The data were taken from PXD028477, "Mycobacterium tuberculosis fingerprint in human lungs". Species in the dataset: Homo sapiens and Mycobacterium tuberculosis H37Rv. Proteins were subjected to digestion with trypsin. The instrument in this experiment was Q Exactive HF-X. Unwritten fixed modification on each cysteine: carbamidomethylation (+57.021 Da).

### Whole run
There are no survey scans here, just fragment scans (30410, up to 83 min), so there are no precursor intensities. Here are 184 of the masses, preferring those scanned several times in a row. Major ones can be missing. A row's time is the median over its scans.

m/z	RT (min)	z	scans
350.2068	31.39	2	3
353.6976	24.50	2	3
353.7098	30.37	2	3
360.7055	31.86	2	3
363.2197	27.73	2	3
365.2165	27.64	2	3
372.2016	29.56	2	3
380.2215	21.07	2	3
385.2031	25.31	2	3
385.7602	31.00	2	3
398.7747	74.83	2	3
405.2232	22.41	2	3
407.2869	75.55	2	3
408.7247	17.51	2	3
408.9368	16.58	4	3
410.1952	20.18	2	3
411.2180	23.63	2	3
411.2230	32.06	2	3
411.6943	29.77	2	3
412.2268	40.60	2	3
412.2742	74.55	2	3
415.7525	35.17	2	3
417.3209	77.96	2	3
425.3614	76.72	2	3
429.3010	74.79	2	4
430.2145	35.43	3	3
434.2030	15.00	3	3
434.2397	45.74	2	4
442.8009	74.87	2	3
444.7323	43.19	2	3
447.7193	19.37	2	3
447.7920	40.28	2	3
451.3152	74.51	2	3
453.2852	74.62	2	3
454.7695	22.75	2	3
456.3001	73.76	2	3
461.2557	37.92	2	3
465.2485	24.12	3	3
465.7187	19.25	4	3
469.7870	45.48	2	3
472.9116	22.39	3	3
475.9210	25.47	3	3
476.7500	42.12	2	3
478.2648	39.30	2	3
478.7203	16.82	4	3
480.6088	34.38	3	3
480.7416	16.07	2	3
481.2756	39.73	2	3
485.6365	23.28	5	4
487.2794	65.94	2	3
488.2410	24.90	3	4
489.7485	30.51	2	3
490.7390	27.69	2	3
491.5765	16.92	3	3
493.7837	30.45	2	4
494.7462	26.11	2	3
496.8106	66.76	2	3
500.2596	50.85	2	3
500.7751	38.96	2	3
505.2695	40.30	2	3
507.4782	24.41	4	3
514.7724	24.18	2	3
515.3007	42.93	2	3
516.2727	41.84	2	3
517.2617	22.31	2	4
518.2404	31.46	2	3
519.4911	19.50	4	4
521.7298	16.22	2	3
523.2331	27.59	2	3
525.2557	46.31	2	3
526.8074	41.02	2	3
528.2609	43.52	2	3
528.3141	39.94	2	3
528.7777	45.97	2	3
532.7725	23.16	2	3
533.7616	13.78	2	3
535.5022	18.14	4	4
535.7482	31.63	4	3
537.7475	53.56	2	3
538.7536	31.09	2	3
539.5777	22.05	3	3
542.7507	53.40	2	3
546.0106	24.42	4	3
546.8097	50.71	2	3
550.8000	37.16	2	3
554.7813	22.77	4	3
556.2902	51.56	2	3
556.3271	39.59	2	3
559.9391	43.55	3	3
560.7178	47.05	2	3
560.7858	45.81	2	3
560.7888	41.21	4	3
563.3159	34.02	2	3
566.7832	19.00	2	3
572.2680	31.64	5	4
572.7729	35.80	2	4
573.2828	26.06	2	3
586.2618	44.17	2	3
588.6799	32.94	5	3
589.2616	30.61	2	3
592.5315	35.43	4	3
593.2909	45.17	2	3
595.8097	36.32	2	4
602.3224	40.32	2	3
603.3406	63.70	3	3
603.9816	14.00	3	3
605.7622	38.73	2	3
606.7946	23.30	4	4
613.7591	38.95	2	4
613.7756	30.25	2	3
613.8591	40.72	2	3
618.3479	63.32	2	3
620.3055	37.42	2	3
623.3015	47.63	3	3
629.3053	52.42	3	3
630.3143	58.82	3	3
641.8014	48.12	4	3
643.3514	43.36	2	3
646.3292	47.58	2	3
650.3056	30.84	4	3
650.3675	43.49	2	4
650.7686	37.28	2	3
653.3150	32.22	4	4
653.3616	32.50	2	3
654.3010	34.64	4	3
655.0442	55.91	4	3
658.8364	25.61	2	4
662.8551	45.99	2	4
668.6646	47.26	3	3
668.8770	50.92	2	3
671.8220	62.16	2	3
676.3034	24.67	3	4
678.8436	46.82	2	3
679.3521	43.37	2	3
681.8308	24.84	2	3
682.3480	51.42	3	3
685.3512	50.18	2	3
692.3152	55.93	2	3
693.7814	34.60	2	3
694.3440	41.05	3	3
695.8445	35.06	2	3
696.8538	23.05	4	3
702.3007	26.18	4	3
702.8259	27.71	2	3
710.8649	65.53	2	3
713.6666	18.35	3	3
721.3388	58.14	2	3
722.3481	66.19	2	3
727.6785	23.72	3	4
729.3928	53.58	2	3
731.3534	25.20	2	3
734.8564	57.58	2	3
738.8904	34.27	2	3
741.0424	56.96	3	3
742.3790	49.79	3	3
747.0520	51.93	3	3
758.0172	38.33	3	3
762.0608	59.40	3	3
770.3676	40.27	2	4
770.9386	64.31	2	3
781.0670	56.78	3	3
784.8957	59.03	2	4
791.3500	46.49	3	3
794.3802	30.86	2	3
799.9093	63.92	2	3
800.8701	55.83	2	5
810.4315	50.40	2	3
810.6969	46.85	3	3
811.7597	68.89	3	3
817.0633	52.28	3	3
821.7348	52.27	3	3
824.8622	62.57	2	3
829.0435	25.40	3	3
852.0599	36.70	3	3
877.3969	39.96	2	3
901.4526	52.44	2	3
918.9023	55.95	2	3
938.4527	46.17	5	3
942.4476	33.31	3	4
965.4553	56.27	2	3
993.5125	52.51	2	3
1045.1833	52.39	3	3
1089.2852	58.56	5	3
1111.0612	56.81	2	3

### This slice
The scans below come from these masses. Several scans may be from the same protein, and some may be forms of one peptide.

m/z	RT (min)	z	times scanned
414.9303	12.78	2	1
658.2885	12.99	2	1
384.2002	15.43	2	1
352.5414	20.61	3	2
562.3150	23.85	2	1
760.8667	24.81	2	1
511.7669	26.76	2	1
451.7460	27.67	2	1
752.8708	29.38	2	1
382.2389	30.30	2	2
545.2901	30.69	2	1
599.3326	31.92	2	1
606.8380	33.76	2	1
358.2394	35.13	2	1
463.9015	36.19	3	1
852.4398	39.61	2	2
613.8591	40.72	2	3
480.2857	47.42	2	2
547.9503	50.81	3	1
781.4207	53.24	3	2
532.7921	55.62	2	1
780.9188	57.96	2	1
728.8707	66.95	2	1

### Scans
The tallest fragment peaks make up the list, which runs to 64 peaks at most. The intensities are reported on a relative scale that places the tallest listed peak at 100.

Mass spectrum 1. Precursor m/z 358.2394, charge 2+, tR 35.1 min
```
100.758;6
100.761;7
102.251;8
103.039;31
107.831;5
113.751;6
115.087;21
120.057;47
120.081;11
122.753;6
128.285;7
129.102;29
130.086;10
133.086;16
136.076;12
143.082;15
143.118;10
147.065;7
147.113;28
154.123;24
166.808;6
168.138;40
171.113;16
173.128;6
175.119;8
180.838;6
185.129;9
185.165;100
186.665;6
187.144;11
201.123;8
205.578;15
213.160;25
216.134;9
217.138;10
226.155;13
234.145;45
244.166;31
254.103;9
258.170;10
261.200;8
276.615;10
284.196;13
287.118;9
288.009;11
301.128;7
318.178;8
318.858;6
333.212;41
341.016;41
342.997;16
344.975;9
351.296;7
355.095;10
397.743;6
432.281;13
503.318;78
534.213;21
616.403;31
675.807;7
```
Top candidate: VLAVVSK, probability 0.99
Source protein: Co-chaperonin GroES (groES, P9WPE5)
Fragment annotation:
- y1-H2O, 129.102
- y1-NH3, 130.086
- y1, 147.113
- a2, 185.165
- b2, 213.160
- y2-H2O, 216.134
- y2, 234.145
- b3, 284.196
- y3, 333.212
- y4, 432.281
- y5, 503.318
- y6, 616.403

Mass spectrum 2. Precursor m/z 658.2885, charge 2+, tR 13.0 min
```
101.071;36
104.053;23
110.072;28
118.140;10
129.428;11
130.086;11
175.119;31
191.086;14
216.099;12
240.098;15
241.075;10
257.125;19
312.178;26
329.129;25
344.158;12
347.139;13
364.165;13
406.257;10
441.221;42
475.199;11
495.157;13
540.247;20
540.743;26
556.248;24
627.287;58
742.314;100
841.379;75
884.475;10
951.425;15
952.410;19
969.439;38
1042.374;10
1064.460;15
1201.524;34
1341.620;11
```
Top candidate: MSQQVDADEHR, probability 0.99
Source protein: ESX-1 secretion-associated protein EspD (espD, P9WJD5)
Fragment annotation:
- immonium Q, 101.071
- immonium M, 104.053
- immonium H, 110.072
- y1, 175.119
- a2, 191.086
- int SQ, 216.099
- int QQ, 257.125
- y2, 312.178
- b3-H2O, 329.129
- int SQQ, 344.158
- b3, 347.139
- y3, 441.221
- b4, 475.199
- y9-H2O^2+, 540.247
- y9-NH3^2+, 540.743
- y4, 556.248
- y5, 627.287
- y6, 742.314
- y7, 841.379
- y8-H2O, 951.425
- y8-NH3, 952.410
- y8, 969.439

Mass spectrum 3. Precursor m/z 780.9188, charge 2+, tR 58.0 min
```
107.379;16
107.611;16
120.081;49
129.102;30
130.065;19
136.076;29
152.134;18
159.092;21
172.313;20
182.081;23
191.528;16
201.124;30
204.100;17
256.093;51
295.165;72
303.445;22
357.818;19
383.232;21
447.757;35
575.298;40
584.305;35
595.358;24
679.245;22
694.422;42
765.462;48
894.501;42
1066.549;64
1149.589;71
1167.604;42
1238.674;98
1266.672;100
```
Top candidate: RIPLDVAEGDTVIY, probability 0.99
Source protein: Co-chaperonin GroES (groES, P9WPE5)
Fragment annotation:
- immonium Y, 136.076
- y1, 182.081
- int TV, 201.124
- y2, 295.165
- b7^2+, 383.232
- b8^2+, 447.757
- b11-H2O^2+, 575.298
- b11^2+, 584.305
- b5, 595.358
- b6, 694.422
- b7, 765.462
- b8, 894.501
- b10, 1066.549
- b11-H2O, 1149.589
- b11, 1167.604
- a12, 1238.674
- b12, 1266.672

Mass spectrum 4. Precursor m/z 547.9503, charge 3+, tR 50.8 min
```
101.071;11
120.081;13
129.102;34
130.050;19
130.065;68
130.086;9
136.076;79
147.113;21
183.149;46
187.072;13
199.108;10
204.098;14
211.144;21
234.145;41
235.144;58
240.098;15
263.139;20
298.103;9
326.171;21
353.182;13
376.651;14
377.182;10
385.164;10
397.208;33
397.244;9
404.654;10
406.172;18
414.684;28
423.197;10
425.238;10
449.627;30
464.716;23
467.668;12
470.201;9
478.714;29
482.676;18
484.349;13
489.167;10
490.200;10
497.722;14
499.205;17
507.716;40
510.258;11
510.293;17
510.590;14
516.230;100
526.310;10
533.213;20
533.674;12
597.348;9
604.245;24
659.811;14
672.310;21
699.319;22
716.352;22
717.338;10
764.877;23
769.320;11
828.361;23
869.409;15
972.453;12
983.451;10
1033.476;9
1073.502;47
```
Top candidate: IPLDVAEGDTVIYSK, carrying a sodium ion in place of a proton (+21.982 Da) at an undetermined site, probability 0.90
Source protein: Co-chaperonin GroES (groES, P9WPE5)
Fragment annotation:
- y1-H2O, 129.102
- y1-NH3, 130.086
- immonium Y, 136.076
- y1, 147.113
- a2, 183.149
- y3^2+, 199.108
- b2, 211.144
- y2, 234.145
- int PLD, 326.171
- y3, 397.208
- int PLDV, 425.238
- y14^3+, 510.258
- y4, 510.293
- y14^3+ 13C, 510.590
- y12^2+, 659.811
- y13^2+, 716.352
- y14^2+, 764.877
- b10, 1033.476

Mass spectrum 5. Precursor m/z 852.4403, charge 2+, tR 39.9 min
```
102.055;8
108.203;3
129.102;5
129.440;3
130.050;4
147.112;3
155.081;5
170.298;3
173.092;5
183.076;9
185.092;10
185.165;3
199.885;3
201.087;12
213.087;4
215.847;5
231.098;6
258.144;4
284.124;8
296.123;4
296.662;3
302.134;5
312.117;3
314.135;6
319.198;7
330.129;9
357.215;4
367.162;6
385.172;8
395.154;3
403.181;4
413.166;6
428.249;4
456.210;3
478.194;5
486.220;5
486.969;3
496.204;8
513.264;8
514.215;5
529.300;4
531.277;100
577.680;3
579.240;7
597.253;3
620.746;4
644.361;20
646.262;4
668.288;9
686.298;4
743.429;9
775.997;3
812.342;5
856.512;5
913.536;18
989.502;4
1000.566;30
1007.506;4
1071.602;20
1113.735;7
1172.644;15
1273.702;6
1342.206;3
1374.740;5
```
Top candidate: EAETTTASGLVIPDTAK, probability 0.99
Source protein: Co-chaperonin GroES (groES, P9WPE5)
Fragment annotation:
- a1, 102.055
- y1-H2O, 129.102
- y1, 147.112
- a2, 173.092
- b2-H2O, 183.076
- int PD-CO, 185.092
- b2, 201.087
- int PD, 213.087
- int ET, 231.098
- int SGL, 258.144
- int PDT-H2O, 296.123
- a3, 302.134
- b3-H2O, 312.117
- int PDT, 314.135
- y3, 319.198
- b3, 330.129
- int SGLV, 357.215
- int PDTA, 385.172
- int AETT, 403.181
- b4-H2O, 413.166
- y5-H2O, 513.264
- b5-H2O, 514.215
- y5, 531.277
- y6, 644.361
- b7-H2O, 686.298
- y7, 743.429
- y8, 856.512
- y9, 913.536
- y10, 1000.566
- y11, 1071.602
- y12, 1172.644
- y13, 1273.702
- y14, 1374.740

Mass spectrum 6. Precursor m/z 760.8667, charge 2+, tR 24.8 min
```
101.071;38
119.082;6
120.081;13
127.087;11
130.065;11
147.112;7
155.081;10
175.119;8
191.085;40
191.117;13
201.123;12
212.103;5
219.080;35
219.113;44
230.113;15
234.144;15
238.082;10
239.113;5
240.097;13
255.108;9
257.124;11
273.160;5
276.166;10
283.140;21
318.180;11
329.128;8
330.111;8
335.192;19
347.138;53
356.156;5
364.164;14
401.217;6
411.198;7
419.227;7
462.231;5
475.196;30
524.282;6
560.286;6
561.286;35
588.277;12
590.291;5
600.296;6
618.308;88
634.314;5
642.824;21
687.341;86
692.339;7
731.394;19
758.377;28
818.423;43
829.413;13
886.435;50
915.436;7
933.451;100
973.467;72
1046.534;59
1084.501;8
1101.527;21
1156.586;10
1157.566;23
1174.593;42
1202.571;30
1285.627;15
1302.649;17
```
Top candidate: M(ox)AQQIDSLGPETSK, probability 0.99
Source protein: Polyribonucleotide nucleotidyltransferase (pnp, P9WI57)
Fragment annotation:
- immonium Q, 101.071
- y1, 147.112
- b2-CH4SO, 155.081
- a2, 191.085
- int SL, 201.123
- b2, 219.080
- y2, 234.144
- int QQ, 257.124
- b3-CH4SO, 283.140
- b3-H2O, 329.128
- b3-NH3, 330.111
- y3, 335.192
- b3, 347.138
- b4-CH4SO, 411.198
- b4, 475.196
- b5-CH4SO, 524.282
- a5, 560.286
- y5, 561.286
- b5, 588.277
- y6-H2O, 600.296
- y6, 618.308
- y12-H2O^2+, 642.824
- y13^2+, 687.341
- y7, 731.394
- y8, 818.423
- y9-H2O, 915.436
- y9, 933.451
- y10, 1046.534
- y11-H2O, 1156.586
- y11-NH3, 1157.566
- y11, 1174.593
- y12-NH3, 1285.627
- y12, 1302.649
Likely interfering peptide: FAVTQSGAAPGAGETR, 2+, precursor 760.38. Ions: y1 175.119, b2 219.113, y2 276.166, b3 318.180, b4 419.227, y4 462.231, y6 590.291, b6 634.314, y8 758.377, y9 829.413, y10 886.435, y11 973.467, y12 1101.527, y13 1202.571

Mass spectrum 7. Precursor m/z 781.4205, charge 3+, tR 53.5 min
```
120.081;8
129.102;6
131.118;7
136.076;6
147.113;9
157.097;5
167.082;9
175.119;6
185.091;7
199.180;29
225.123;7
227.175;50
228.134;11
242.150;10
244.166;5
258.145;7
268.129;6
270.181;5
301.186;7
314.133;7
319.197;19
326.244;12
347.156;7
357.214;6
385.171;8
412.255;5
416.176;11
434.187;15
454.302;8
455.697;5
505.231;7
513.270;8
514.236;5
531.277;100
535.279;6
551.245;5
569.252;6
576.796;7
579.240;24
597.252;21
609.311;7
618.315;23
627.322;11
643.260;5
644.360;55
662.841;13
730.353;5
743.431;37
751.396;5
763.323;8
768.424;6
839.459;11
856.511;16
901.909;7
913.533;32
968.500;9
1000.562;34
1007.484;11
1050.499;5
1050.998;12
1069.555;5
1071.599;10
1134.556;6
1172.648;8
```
Against scan 5, this peptide measures about 638.37 Da heavier. Recurring here: that scan's y5, y6, y7, y8, y9, y10, y11 and y12. Moved by the same mass: scan 5's b2 to 839.459 (b8 here), b3 to 968.500 (b9 here).
Top candidate: ILVQANEAETTTASGLVIPDTAK, probability 0.99
Source protein: Co-chaperonin GroES (groES, P9WPE5)
Fragment annotation:
- y1-H2O, 129.102
- y1, 147.113
- a2, 199.180
- b2, 227.175
- int VQ, 228.134
- int SGL, 258.145
- int GLV, 270.181
- y3-H2O, 301.186
- int PDT, 314.133
- y3, 319.197
- b3, 326.244
- int SGLV, 357.214
- int PDTA, 385.171
- int LVQA, 412.255
- b4, 454.302
- y5-H2O, 513.270
- y5, 531.277
- y6, 644.360
- y7, 743.431
- b7-NH3, 751.396
- b7, 768.424
- b8, 839.459
- y8, 856.511
- y9, 913.533
- b9, 968.500
- y10, 1000.562
- b10, 1069.555
- y11, 1071.599
- y12, 1172.648

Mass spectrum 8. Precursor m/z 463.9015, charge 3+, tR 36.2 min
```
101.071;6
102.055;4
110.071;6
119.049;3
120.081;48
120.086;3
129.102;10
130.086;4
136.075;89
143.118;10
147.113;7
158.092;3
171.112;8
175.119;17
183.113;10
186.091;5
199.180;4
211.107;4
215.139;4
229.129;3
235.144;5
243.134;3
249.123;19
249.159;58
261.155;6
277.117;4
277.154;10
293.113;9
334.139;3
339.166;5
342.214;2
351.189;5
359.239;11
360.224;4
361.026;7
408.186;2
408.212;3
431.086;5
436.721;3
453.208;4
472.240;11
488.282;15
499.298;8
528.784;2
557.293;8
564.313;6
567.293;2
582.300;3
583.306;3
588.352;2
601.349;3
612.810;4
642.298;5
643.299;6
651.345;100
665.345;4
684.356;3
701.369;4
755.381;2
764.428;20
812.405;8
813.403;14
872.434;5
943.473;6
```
Top candidate: FEGLAGNHFIER, probability 0.99
Source protein: 1-acylglycerol-3-phosphate O-acyltransferase (Rv2182c, O53516)
Fragment annotation:
- immonium E, 102.055
- immonium H, 110.071
- immonium F, 120.081
- y1-NH3, 158.092
- y1, 175.119
- a2, 249.123
- b2, 277.117
- b3, 334.139
- y5^2+, 351.189
- y6^2+, 408.212
- y7^2+, 436.721
- y8^2+, 472.240
- y9^2+, 528.784
- y10^2+, 557.293
- y4, 564.313
- y11-H2O^2+, 612.810
- y5, 701.369
- y7, 872.434
- y8, 943.473
Likely interfering peptide: YLYEIAR, 2+, precursor 464.25. Ions: b2 277.154, y3 359.239, y4 488.282, y5 651.345, y6 764.428

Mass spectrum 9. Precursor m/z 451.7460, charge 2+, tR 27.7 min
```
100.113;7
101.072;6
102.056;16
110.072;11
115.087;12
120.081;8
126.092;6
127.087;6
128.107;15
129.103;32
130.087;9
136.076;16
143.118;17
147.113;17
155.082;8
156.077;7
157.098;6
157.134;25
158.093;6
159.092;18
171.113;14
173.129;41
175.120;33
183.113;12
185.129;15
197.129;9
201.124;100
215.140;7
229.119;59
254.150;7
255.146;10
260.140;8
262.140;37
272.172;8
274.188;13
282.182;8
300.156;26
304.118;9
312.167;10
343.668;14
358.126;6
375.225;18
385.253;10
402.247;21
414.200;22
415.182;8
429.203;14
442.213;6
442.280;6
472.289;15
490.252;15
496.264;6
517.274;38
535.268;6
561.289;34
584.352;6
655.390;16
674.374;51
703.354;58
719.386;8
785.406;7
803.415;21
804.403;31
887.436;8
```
Top candidate: VEIADIDK, probability 0.99
Source protein: Polyribonucleotide nucleotidyltransferase (pnp, P9WI57)
Fragment annotation:
- immonium E, 102.056
- y1-H2O, 129.103
- y1-NH3, 130.087
- y1, 147.113
- a2, 201.124
- b2, 229.119
- y2, 262.140
- int IAD, 300.156
- y3, 375.225
- int ADID, 415.182
- y4, 490.252
- y5, 561.289
- y6, 674.374
- y7-H2O, 785.406
- y7, 803.415

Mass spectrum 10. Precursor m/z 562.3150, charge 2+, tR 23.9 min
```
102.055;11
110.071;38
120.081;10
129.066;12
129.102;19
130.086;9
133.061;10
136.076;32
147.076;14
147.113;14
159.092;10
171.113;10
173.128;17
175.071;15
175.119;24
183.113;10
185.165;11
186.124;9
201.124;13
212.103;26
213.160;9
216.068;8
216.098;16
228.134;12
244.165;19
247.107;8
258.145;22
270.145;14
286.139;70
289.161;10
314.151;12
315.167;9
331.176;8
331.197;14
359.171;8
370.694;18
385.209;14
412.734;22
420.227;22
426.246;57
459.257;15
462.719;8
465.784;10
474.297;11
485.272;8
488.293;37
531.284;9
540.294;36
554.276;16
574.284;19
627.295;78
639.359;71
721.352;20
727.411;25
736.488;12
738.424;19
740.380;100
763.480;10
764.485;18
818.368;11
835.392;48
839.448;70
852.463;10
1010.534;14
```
Top candidate: IGTNVVNPPGR, probability 0.99
Source protein: 1-acylglycerol-3-phosphate O-acyltransferase (Rv2182c, O53516)
Fragment annotation:
- b2, 171.113
- y1, 175.119
- a3, 244.165
- y4, 426.246
- b5, 485.272
- y5, 540.294
- y6, 639.359
- y7, 738.424
- y8, 852.463
- y10, 1010.534

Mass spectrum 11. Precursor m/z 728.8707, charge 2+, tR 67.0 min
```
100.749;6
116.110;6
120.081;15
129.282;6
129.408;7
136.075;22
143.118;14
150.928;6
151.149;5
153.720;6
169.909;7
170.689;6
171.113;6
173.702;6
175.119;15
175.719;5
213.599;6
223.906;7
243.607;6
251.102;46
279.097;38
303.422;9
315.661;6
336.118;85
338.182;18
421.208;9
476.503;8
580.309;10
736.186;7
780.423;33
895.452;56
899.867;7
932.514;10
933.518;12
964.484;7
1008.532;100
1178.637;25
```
Top candidate: DYGIIDTVLEYR, probability 0.99
Source protein: ATP-dependent Clp protease proteolytic subunit 2 (clpP2, P9WPC3)
Fragment annotation:
- immonium Y, 136.075
- int GI-CO, 143.118
- int GI, 171.113
- y1, 175.119
- a2, 251.102
- b2, 279.097
- b3, 336.118
- y2, 338.182
- y4, 580.309
- y6, 780.423
- y7, 895.452
- y8, 1008.532
- y10, 1178.637

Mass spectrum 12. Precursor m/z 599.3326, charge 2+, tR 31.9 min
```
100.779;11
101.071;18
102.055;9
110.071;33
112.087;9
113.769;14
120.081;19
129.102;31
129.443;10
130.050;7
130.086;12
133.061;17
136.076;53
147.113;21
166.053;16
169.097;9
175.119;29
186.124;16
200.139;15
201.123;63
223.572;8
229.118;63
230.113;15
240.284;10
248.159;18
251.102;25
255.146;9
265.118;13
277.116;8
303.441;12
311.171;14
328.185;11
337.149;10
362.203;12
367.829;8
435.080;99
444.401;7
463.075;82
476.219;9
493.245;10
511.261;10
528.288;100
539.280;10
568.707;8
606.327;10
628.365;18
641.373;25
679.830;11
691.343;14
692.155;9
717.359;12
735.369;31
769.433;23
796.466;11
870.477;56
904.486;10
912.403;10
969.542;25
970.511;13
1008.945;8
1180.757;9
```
Top candidate: DIVTQIPQQR, probability 0.99
Source protein: Ribonuclease Z (rnz, P9WGZ5)
Fragment annotation:
- immonium Q, 101.071
- immonium R-NH3, 112.087
- y1, 175.119
- a2, 201.123
- b2, 229.118
- b3, 328.185
- y4-NH3, 511.261
- y4, 528.288
- b5-H2O, 539.280
- y5, 641.373
- y6, 769.433
- y7, 870.477
- y8, 969.542

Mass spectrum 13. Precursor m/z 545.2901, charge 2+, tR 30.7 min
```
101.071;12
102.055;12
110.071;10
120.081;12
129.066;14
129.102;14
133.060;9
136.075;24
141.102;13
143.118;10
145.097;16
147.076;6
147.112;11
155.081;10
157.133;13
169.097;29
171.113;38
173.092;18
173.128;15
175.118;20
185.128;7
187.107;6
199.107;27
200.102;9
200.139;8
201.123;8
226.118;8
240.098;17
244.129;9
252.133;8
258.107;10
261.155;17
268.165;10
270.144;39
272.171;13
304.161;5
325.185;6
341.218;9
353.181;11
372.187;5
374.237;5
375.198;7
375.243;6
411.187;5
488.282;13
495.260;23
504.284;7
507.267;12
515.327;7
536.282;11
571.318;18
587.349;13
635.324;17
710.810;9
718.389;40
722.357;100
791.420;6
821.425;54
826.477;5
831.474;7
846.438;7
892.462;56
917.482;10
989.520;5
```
Top candidate: TAAQFGIEPR, probability 0.99
Source protein: Phosphate acetyltransferase (pta, P9WHP1)
Fragment annotation:
- immonium Q, 101.071
- immonium E, 102.055
- immonium F, 120.081
- a2, 145.097
- b2-H2O, 155.081
- b2, 173.092
- y1, 175.118
- b3-H2O, 226.118
- b3, 244.129
- y2, 272.171
- b4, 372.187
- p-H2O^2+, 536.282
- y5, 571.318
- y6, 718.389
- y7, 846.438
- y8, 917.482

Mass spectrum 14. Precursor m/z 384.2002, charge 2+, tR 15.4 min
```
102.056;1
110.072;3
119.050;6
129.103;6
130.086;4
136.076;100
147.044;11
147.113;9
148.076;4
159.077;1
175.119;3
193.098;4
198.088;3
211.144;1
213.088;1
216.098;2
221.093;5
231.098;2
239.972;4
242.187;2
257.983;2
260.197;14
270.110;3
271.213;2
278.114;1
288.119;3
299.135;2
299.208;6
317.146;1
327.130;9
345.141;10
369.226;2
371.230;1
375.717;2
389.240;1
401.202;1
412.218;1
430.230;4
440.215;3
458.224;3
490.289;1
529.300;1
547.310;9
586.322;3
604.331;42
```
Top candidate: YGGTEIK, probability 0.99
Source protein: Co-chaperonin GroES (groES, P9WPE5)
Fragment annotation:
- immonium E, 102.056
- y1-H2O, 129.103
- y1-NH3, 130.086
- immonium Y, 136.076
- y1, 147.113
- int GT, 159.077
- a2, 193.098
- int GGT-H2O, 198.088
- int TE-H2O, 213.088
- int GGT, 216.098
- b2, 221.093
- int TE, 231.098
- y2-H2O, 242.187
- y2, 260.197
- int GTE-H2O, 270.110
- b3, 278.114
- int GTE, 288.119
- int GGTE, 345.141
- y3-H2O, 371.230
- y3, 389.240
- int GTEI, 401.202
- y4, 490.289
- y5-H2O, 529.300
- y5, 547.310
- y6-H2O, 586.322
- y6, 604.331

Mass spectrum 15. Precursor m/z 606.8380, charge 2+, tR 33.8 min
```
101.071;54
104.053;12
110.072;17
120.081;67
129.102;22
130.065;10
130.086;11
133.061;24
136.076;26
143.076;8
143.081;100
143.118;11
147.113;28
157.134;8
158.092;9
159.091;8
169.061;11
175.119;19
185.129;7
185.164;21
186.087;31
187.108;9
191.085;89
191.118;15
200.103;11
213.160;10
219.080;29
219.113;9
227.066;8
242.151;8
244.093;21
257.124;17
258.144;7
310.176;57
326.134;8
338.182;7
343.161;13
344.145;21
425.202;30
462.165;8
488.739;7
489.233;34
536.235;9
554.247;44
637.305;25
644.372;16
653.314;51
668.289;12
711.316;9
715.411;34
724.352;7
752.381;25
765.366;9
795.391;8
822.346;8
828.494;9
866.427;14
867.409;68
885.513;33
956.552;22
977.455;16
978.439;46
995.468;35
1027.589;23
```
Top candidate: GQAAGLALQEVR, probability 0.99
Source protein: Probable transcriptional regulatory protein (Probably MerR-family) (Rv3334, O53384)
Fragment annotation:
- immonium Q, 101.071
- a2, 158.092
- b2-NH3, 169.061
- y1, 175.119
- b2, 186.087
- b3, 257.124
- y5, 644.372
- y6, 715.411
- y7, 828.494
- y8, 885.513
- y9, 956.552
- y10, 1027.589
Likely interfering peptide: SMQDVVEDYK, 2+, precursor 607.27. Ions: y1 147.113, b2 219.080, y2 310.176, y3 425.202, b4 462.165, y4 554.247, y5 653.314, y6 752.381, y7 867.409, y8 995.468

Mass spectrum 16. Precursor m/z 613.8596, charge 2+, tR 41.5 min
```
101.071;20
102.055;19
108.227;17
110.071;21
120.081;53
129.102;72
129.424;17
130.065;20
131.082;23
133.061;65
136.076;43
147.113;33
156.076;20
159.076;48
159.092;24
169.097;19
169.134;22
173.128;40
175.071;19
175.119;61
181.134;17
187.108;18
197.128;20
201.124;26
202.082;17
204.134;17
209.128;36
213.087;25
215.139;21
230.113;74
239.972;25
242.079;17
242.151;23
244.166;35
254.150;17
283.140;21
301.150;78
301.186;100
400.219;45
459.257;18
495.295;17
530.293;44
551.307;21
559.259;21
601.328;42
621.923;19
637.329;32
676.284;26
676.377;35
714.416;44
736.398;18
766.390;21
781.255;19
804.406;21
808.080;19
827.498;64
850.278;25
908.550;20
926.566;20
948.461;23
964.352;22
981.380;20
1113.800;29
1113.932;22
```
Top candidate: SAAAVLLAAGTPGK, probability 0.99
Source protein: ATP-dependent Clp protease proteolytic subunit 2 (clpP2, P9WPC3)
Fragment annotation:
- y1-H2O, 129.102
- a2, 131.082
- y1, 147.113
- b2, 159.076
- y2-NH3, 187.108
- y2, 204.134
- b3, 230.113
- int AAV, 242.151
- b4-H2O, 283.140
- b4, 301.150
- y3, 301.186
- b5, 400.219
- y5, 459.257
- b6-H2O, 495.295
- y6, 530.293
- y7, 601.328
- y8, 714.416
- y9, 827.498
- y10-H2O, 908.550
- y10, 926.566

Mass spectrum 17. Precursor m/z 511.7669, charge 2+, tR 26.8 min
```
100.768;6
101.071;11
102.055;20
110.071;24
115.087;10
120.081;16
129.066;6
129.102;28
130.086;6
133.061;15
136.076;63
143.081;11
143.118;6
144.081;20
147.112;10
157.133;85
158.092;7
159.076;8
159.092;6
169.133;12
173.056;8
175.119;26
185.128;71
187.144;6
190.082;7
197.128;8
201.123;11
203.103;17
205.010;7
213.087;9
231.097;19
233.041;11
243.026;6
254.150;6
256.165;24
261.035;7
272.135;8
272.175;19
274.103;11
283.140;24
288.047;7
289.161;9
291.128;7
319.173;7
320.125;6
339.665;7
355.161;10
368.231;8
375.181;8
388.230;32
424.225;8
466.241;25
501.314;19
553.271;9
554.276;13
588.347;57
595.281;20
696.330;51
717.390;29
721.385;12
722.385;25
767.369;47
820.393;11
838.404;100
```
Top candidate: ALAATEFSGR, probability 0.99
Source protein: Ribonuclease Z (rnz, P9WGZ5)
Fragment annotation:
- immonium E, 102.055
- int AA-CO, 115.087
- immonium F, 120.081
- int AA, 143.081
- a2, 157.133
- y1-NH3, 158.092
- y1, 175.119
- b2, 185.128
- int TE-CO, 203.103
- int TE-H2O, 213.087
- int TE, 231.097
- b3, 256.165
- y3, 319.173
- y6-H2O^2+, 339.665
- y7-H2O^2+, 375.181
- y4, 466.241
- y5, 595.281
- y6, 696.330
- y7, 767.369
- y8-H2O, 820.393
- y8, 838.404

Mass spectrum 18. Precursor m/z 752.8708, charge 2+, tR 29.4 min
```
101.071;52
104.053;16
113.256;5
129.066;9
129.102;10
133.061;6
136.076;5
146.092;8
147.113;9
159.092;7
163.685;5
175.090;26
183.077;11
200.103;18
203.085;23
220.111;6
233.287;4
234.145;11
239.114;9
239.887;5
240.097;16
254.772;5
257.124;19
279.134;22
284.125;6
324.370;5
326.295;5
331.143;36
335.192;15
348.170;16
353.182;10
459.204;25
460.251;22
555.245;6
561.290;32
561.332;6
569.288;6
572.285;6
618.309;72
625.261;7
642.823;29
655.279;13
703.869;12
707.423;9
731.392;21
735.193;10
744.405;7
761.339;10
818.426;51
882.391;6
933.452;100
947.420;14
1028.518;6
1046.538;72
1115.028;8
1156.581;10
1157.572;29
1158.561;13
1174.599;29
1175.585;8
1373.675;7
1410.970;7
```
Against scan 6, the neutral mass is about 15.99 Da lighter. Shared peaks include that scan's y3, y5, y6, y7, y8, y9, y10 and y11. Shifted by that mass: scan 6's b2 to 203.085, b3 to 331.143, b4 to 459.204, b5 to 572.285.
Top candidate: MAQQIDSLGPETSK, probability 0.99
Source protein: Polyribonucleotide nucleotidyltransferase (pnp, P9WI57)
Fragment annotation:
- immonium Q, 101.071
- immonium M, 104.053
- y1-H2O, 129.102
- y1, 147.113
- a2, 175.090
- int AQ, 200.103
- b2, 203.085
- y2, 234.145
- int QQ, 257.124
- int GPE, 284.125
- b3, 331.143
- y3, 335.192
- b4, 459.204
- y5, 561.290
- b5, 572.285
- y6, 618.309
- y12-H2O^2+, 642.823
- y7, 731.392
- y8, 818.426
- y9, 933.452
- y10-H2O, 1028.518
- y10, 1046.538
- y11-H2O, 1156.581
- y11-NH3, 1157.572
- y11, 1174.599
- y13, 1373.675

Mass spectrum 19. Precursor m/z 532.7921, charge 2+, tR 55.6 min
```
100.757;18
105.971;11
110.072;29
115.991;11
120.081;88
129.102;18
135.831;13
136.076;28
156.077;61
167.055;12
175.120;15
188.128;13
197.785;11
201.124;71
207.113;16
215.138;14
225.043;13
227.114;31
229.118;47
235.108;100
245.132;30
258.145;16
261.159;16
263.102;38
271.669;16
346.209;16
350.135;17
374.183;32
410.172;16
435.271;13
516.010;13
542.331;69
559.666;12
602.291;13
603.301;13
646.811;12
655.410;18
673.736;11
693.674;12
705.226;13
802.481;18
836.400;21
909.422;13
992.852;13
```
Top candidate: DFFLPVAQK, probability 0.95
Source protein: Probable ionic transporter integral membrane protein ChaA (chaA, O53910)
Fragment annotation:
- immonium F, 120.081
- y1-H2O, 129.102
- a2, 235.108
- y2-NH3, 258.145
- b2, 263.102
- y5^2+, 271.669
- y3, 346.209
- b3, 410.172
- y5, 542.331
- y6, 655.410
- y7, 802.481

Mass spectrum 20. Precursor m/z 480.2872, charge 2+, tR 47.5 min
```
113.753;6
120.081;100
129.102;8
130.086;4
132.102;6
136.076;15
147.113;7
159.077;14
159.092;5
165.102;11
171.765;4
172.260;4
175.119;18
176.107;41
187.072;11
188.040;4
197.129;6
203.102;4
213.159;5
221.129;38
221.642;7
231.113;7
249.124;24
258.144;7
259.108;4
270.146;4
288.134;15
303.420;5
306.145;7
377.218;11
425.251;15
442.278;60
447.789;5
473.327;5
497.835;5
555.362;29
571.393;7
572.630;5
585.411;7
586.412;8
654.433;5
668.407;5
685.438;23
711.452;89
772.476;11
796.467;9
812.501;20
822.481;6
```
Top candidate: FTGVIPGLR, probability 0.99
Source protein: Uncharacterized protein (Rv0307c, O07234)
Fragment annotation:
- immonium F, 120.081
- int TG, 159.077
- y1, 175.119
- int VI, 213.159
- a2, 221.129
- y4^2+, 221.642
- b2-H2O, 231.113
- b2, 249.124
- int TGV, 258.144
- b3-H2O, 288.134
- b3, 306.145
- y4-NH3, 425.251
- y4, 442.278
- y5, 555.362
- y6, 654.433
- y7, 711.452
- y8, 812.501

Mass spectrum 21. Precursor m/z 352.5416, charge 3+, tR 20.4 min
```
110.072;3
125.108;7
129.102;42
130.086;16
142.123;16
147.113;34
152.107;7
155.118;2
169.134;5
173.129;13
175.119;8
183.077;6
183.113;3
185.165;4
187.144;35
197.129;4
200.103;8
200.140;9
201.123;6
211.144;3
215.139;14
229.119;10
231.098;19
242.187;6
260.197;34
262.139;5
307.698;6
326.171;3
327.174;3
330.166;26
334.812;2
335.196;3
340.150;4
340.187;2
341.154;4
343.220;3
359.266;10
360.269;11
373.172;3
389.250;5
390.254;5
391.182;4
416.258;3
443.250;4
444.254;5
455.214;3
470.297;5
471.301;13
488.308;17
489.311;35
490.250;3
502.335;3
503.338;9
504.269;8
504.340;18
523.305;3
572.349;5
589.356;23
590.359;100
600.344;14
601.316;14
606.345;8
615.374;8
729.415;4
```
Top candidate: VNIKPLEDK, probability 0.90
Source protein: Co-chaperonin GroES (groES, P9WPE5)
Fragment annotation:
- y1-H2O, 129.102
- y1-NH3, 130.086
- y1, 147.113
- y2, 262.139
- y3-H2O, 373.172
- y3, 391.182
- y4, 504.269
- y5, 601.316
- y6, 729.415

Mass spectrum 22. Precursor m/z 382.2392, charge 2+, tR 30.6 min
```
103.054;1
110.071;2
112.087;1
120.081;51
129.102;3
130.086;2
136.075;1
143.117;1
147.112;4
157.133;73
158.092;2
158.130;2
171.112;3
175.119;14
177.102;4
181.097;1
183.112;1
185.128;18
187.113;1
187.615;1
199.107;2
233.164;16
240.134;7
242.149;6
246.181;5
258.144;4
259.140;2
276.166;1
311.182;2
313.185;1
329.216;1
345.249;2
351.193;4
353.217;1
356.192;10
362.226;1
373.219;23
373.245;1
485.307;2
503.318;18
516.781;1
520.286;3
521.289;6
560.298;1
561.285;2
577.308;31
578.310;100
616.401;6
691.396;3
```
Top candidate: FLGTVVK, probability 0.85 / something else, probability 0.15
Source protein: Polyribonucleotide nucleotidyltransferase (pnp, P9WI57)
Fragment annotation:
- immonium F, 120.081
- y1-H2O, 129.102
- y1-NH3, 130.086
- y1, 147.112
- a2, 233.164
- int GTV-H2O, 240.134
- y2, 246.181
- int GTV, 258.144
- y3, 345.249
- y5-H2O, 485.307
- y5, 503.318
- y6, 616.401
Likely interfering peptide: ALGFPTR, 2+, precursor 381.22. Ions: y1 175.119, b2 185.128, b3 242.149, y2 276.166, y3 373.219, y4 520.286, y5 577.308

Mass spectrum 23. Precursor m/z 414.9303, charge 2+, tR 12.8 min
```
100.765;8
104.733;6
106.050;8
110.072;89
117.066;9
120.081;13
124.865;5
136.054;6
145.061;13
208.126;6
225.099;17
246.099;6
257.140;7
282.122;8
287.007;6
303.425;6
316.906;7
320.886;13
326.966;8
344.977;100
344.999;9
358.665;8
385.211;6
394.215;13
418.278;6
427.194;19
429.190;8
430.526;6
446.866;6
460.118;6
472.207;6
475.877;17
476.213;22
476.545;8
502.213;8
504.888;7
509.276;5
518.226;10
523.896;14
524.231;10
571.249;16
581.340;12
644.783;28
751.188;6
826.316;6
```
Top candidate: no peptide assigned

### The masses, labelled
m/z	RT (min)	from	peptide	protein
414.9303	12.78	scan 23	unassigned	-
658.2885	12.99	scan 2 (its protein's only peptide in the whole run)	MSQQVDADEHR	espD (rests on one peptide)
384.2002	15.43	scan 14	YGGTEIK	groES
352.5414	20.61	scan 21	VNIKPLEDK	groES
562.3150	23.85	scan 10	IGTNVVNPPGR	1-acylglycerol-3-phosphate O-acyltransferase (O53516)
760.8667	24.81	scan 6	M(ox)AQQIDSLGPETSK	pnp
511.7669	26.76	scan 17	ALAATEFSGR	rnz
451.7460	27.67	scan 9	VEIADIDK	pnp
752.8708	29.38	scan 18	MAQQIDSLGPETSK	pnp
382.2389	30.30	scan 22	FLGTVVK	pnp
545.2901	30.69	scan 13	TAAQFGIEPR	pta
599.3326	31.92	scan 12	DIVTQIPQQR	rnz
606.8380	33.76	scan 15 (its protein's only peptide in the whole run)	GQAAGLALQEVR	Probable transcriptional regulatory protein (Probably MerR-family) (O53384) (rests on one peptide)
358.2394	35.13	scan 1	VLAVVSK	groES
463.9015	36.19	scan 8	FEGLAGNHFIER	1-acylglycerol-3-phosphate O-acyltransferase (O53516)
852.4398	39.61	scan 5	EAETTTASGLVIPDTAK	groES
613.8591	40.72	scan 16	SAAAVLLAAGTPGK	clpP2
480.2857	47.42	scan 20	FTGVIPGLR	Uncharacterized protein (O07234)
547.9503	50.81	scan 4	IPLDVAEGDTVIYSK plus a sodium ion in place of a proton (+21.982 Da), site not determined	groES
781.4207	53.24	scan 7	ILVQANEAETTTASGLVIPDTAK	groES
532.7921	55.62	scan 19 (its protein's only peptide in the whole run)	DFFLPVAQK	chaA (rests on one peptide)
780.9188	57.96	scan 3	RIPLDVAEGDTVIY	groES
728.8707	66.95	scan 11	DYGIIDTVLEYR	clpP2

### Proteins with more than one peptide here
- Scans 1, 3, 4, 5, 7, 14 and 21: 7 peptides of Co-chaperonin GroES (groES, P9WPE5). These scans cover residues 4-35, 58-80 and 94-100 of its 100 residues.
- Scans 6, 9, 18 and 22: 3 peptides of Polyribonucleotide nucleotidyltransferase (pnp, P9WI57). These scans cover residues 392-405, 669-675 and 719-726 of its 752 residues.
- Scans 8 and 10: 2 peptides of 1-acylglycerol-3-phosphate O-acyltransferase (Rv2182c, O53516). These scans cover residues 152-162 and 183-194 of its 247 residues.
- Scans 11 and 16: 2 peptides of ATP-dependent Clp protease proteolytic subunit 2 (clpP2, P9WPC3). These scans cover residues 110-123 and 196-207 of its 214 residues.
- Scans 12 and 17: 2 peptides of Ribonuclease Z (rnz, P9WGZ5). These scans cover residues 194-203 and 248-257 of its 273 residues.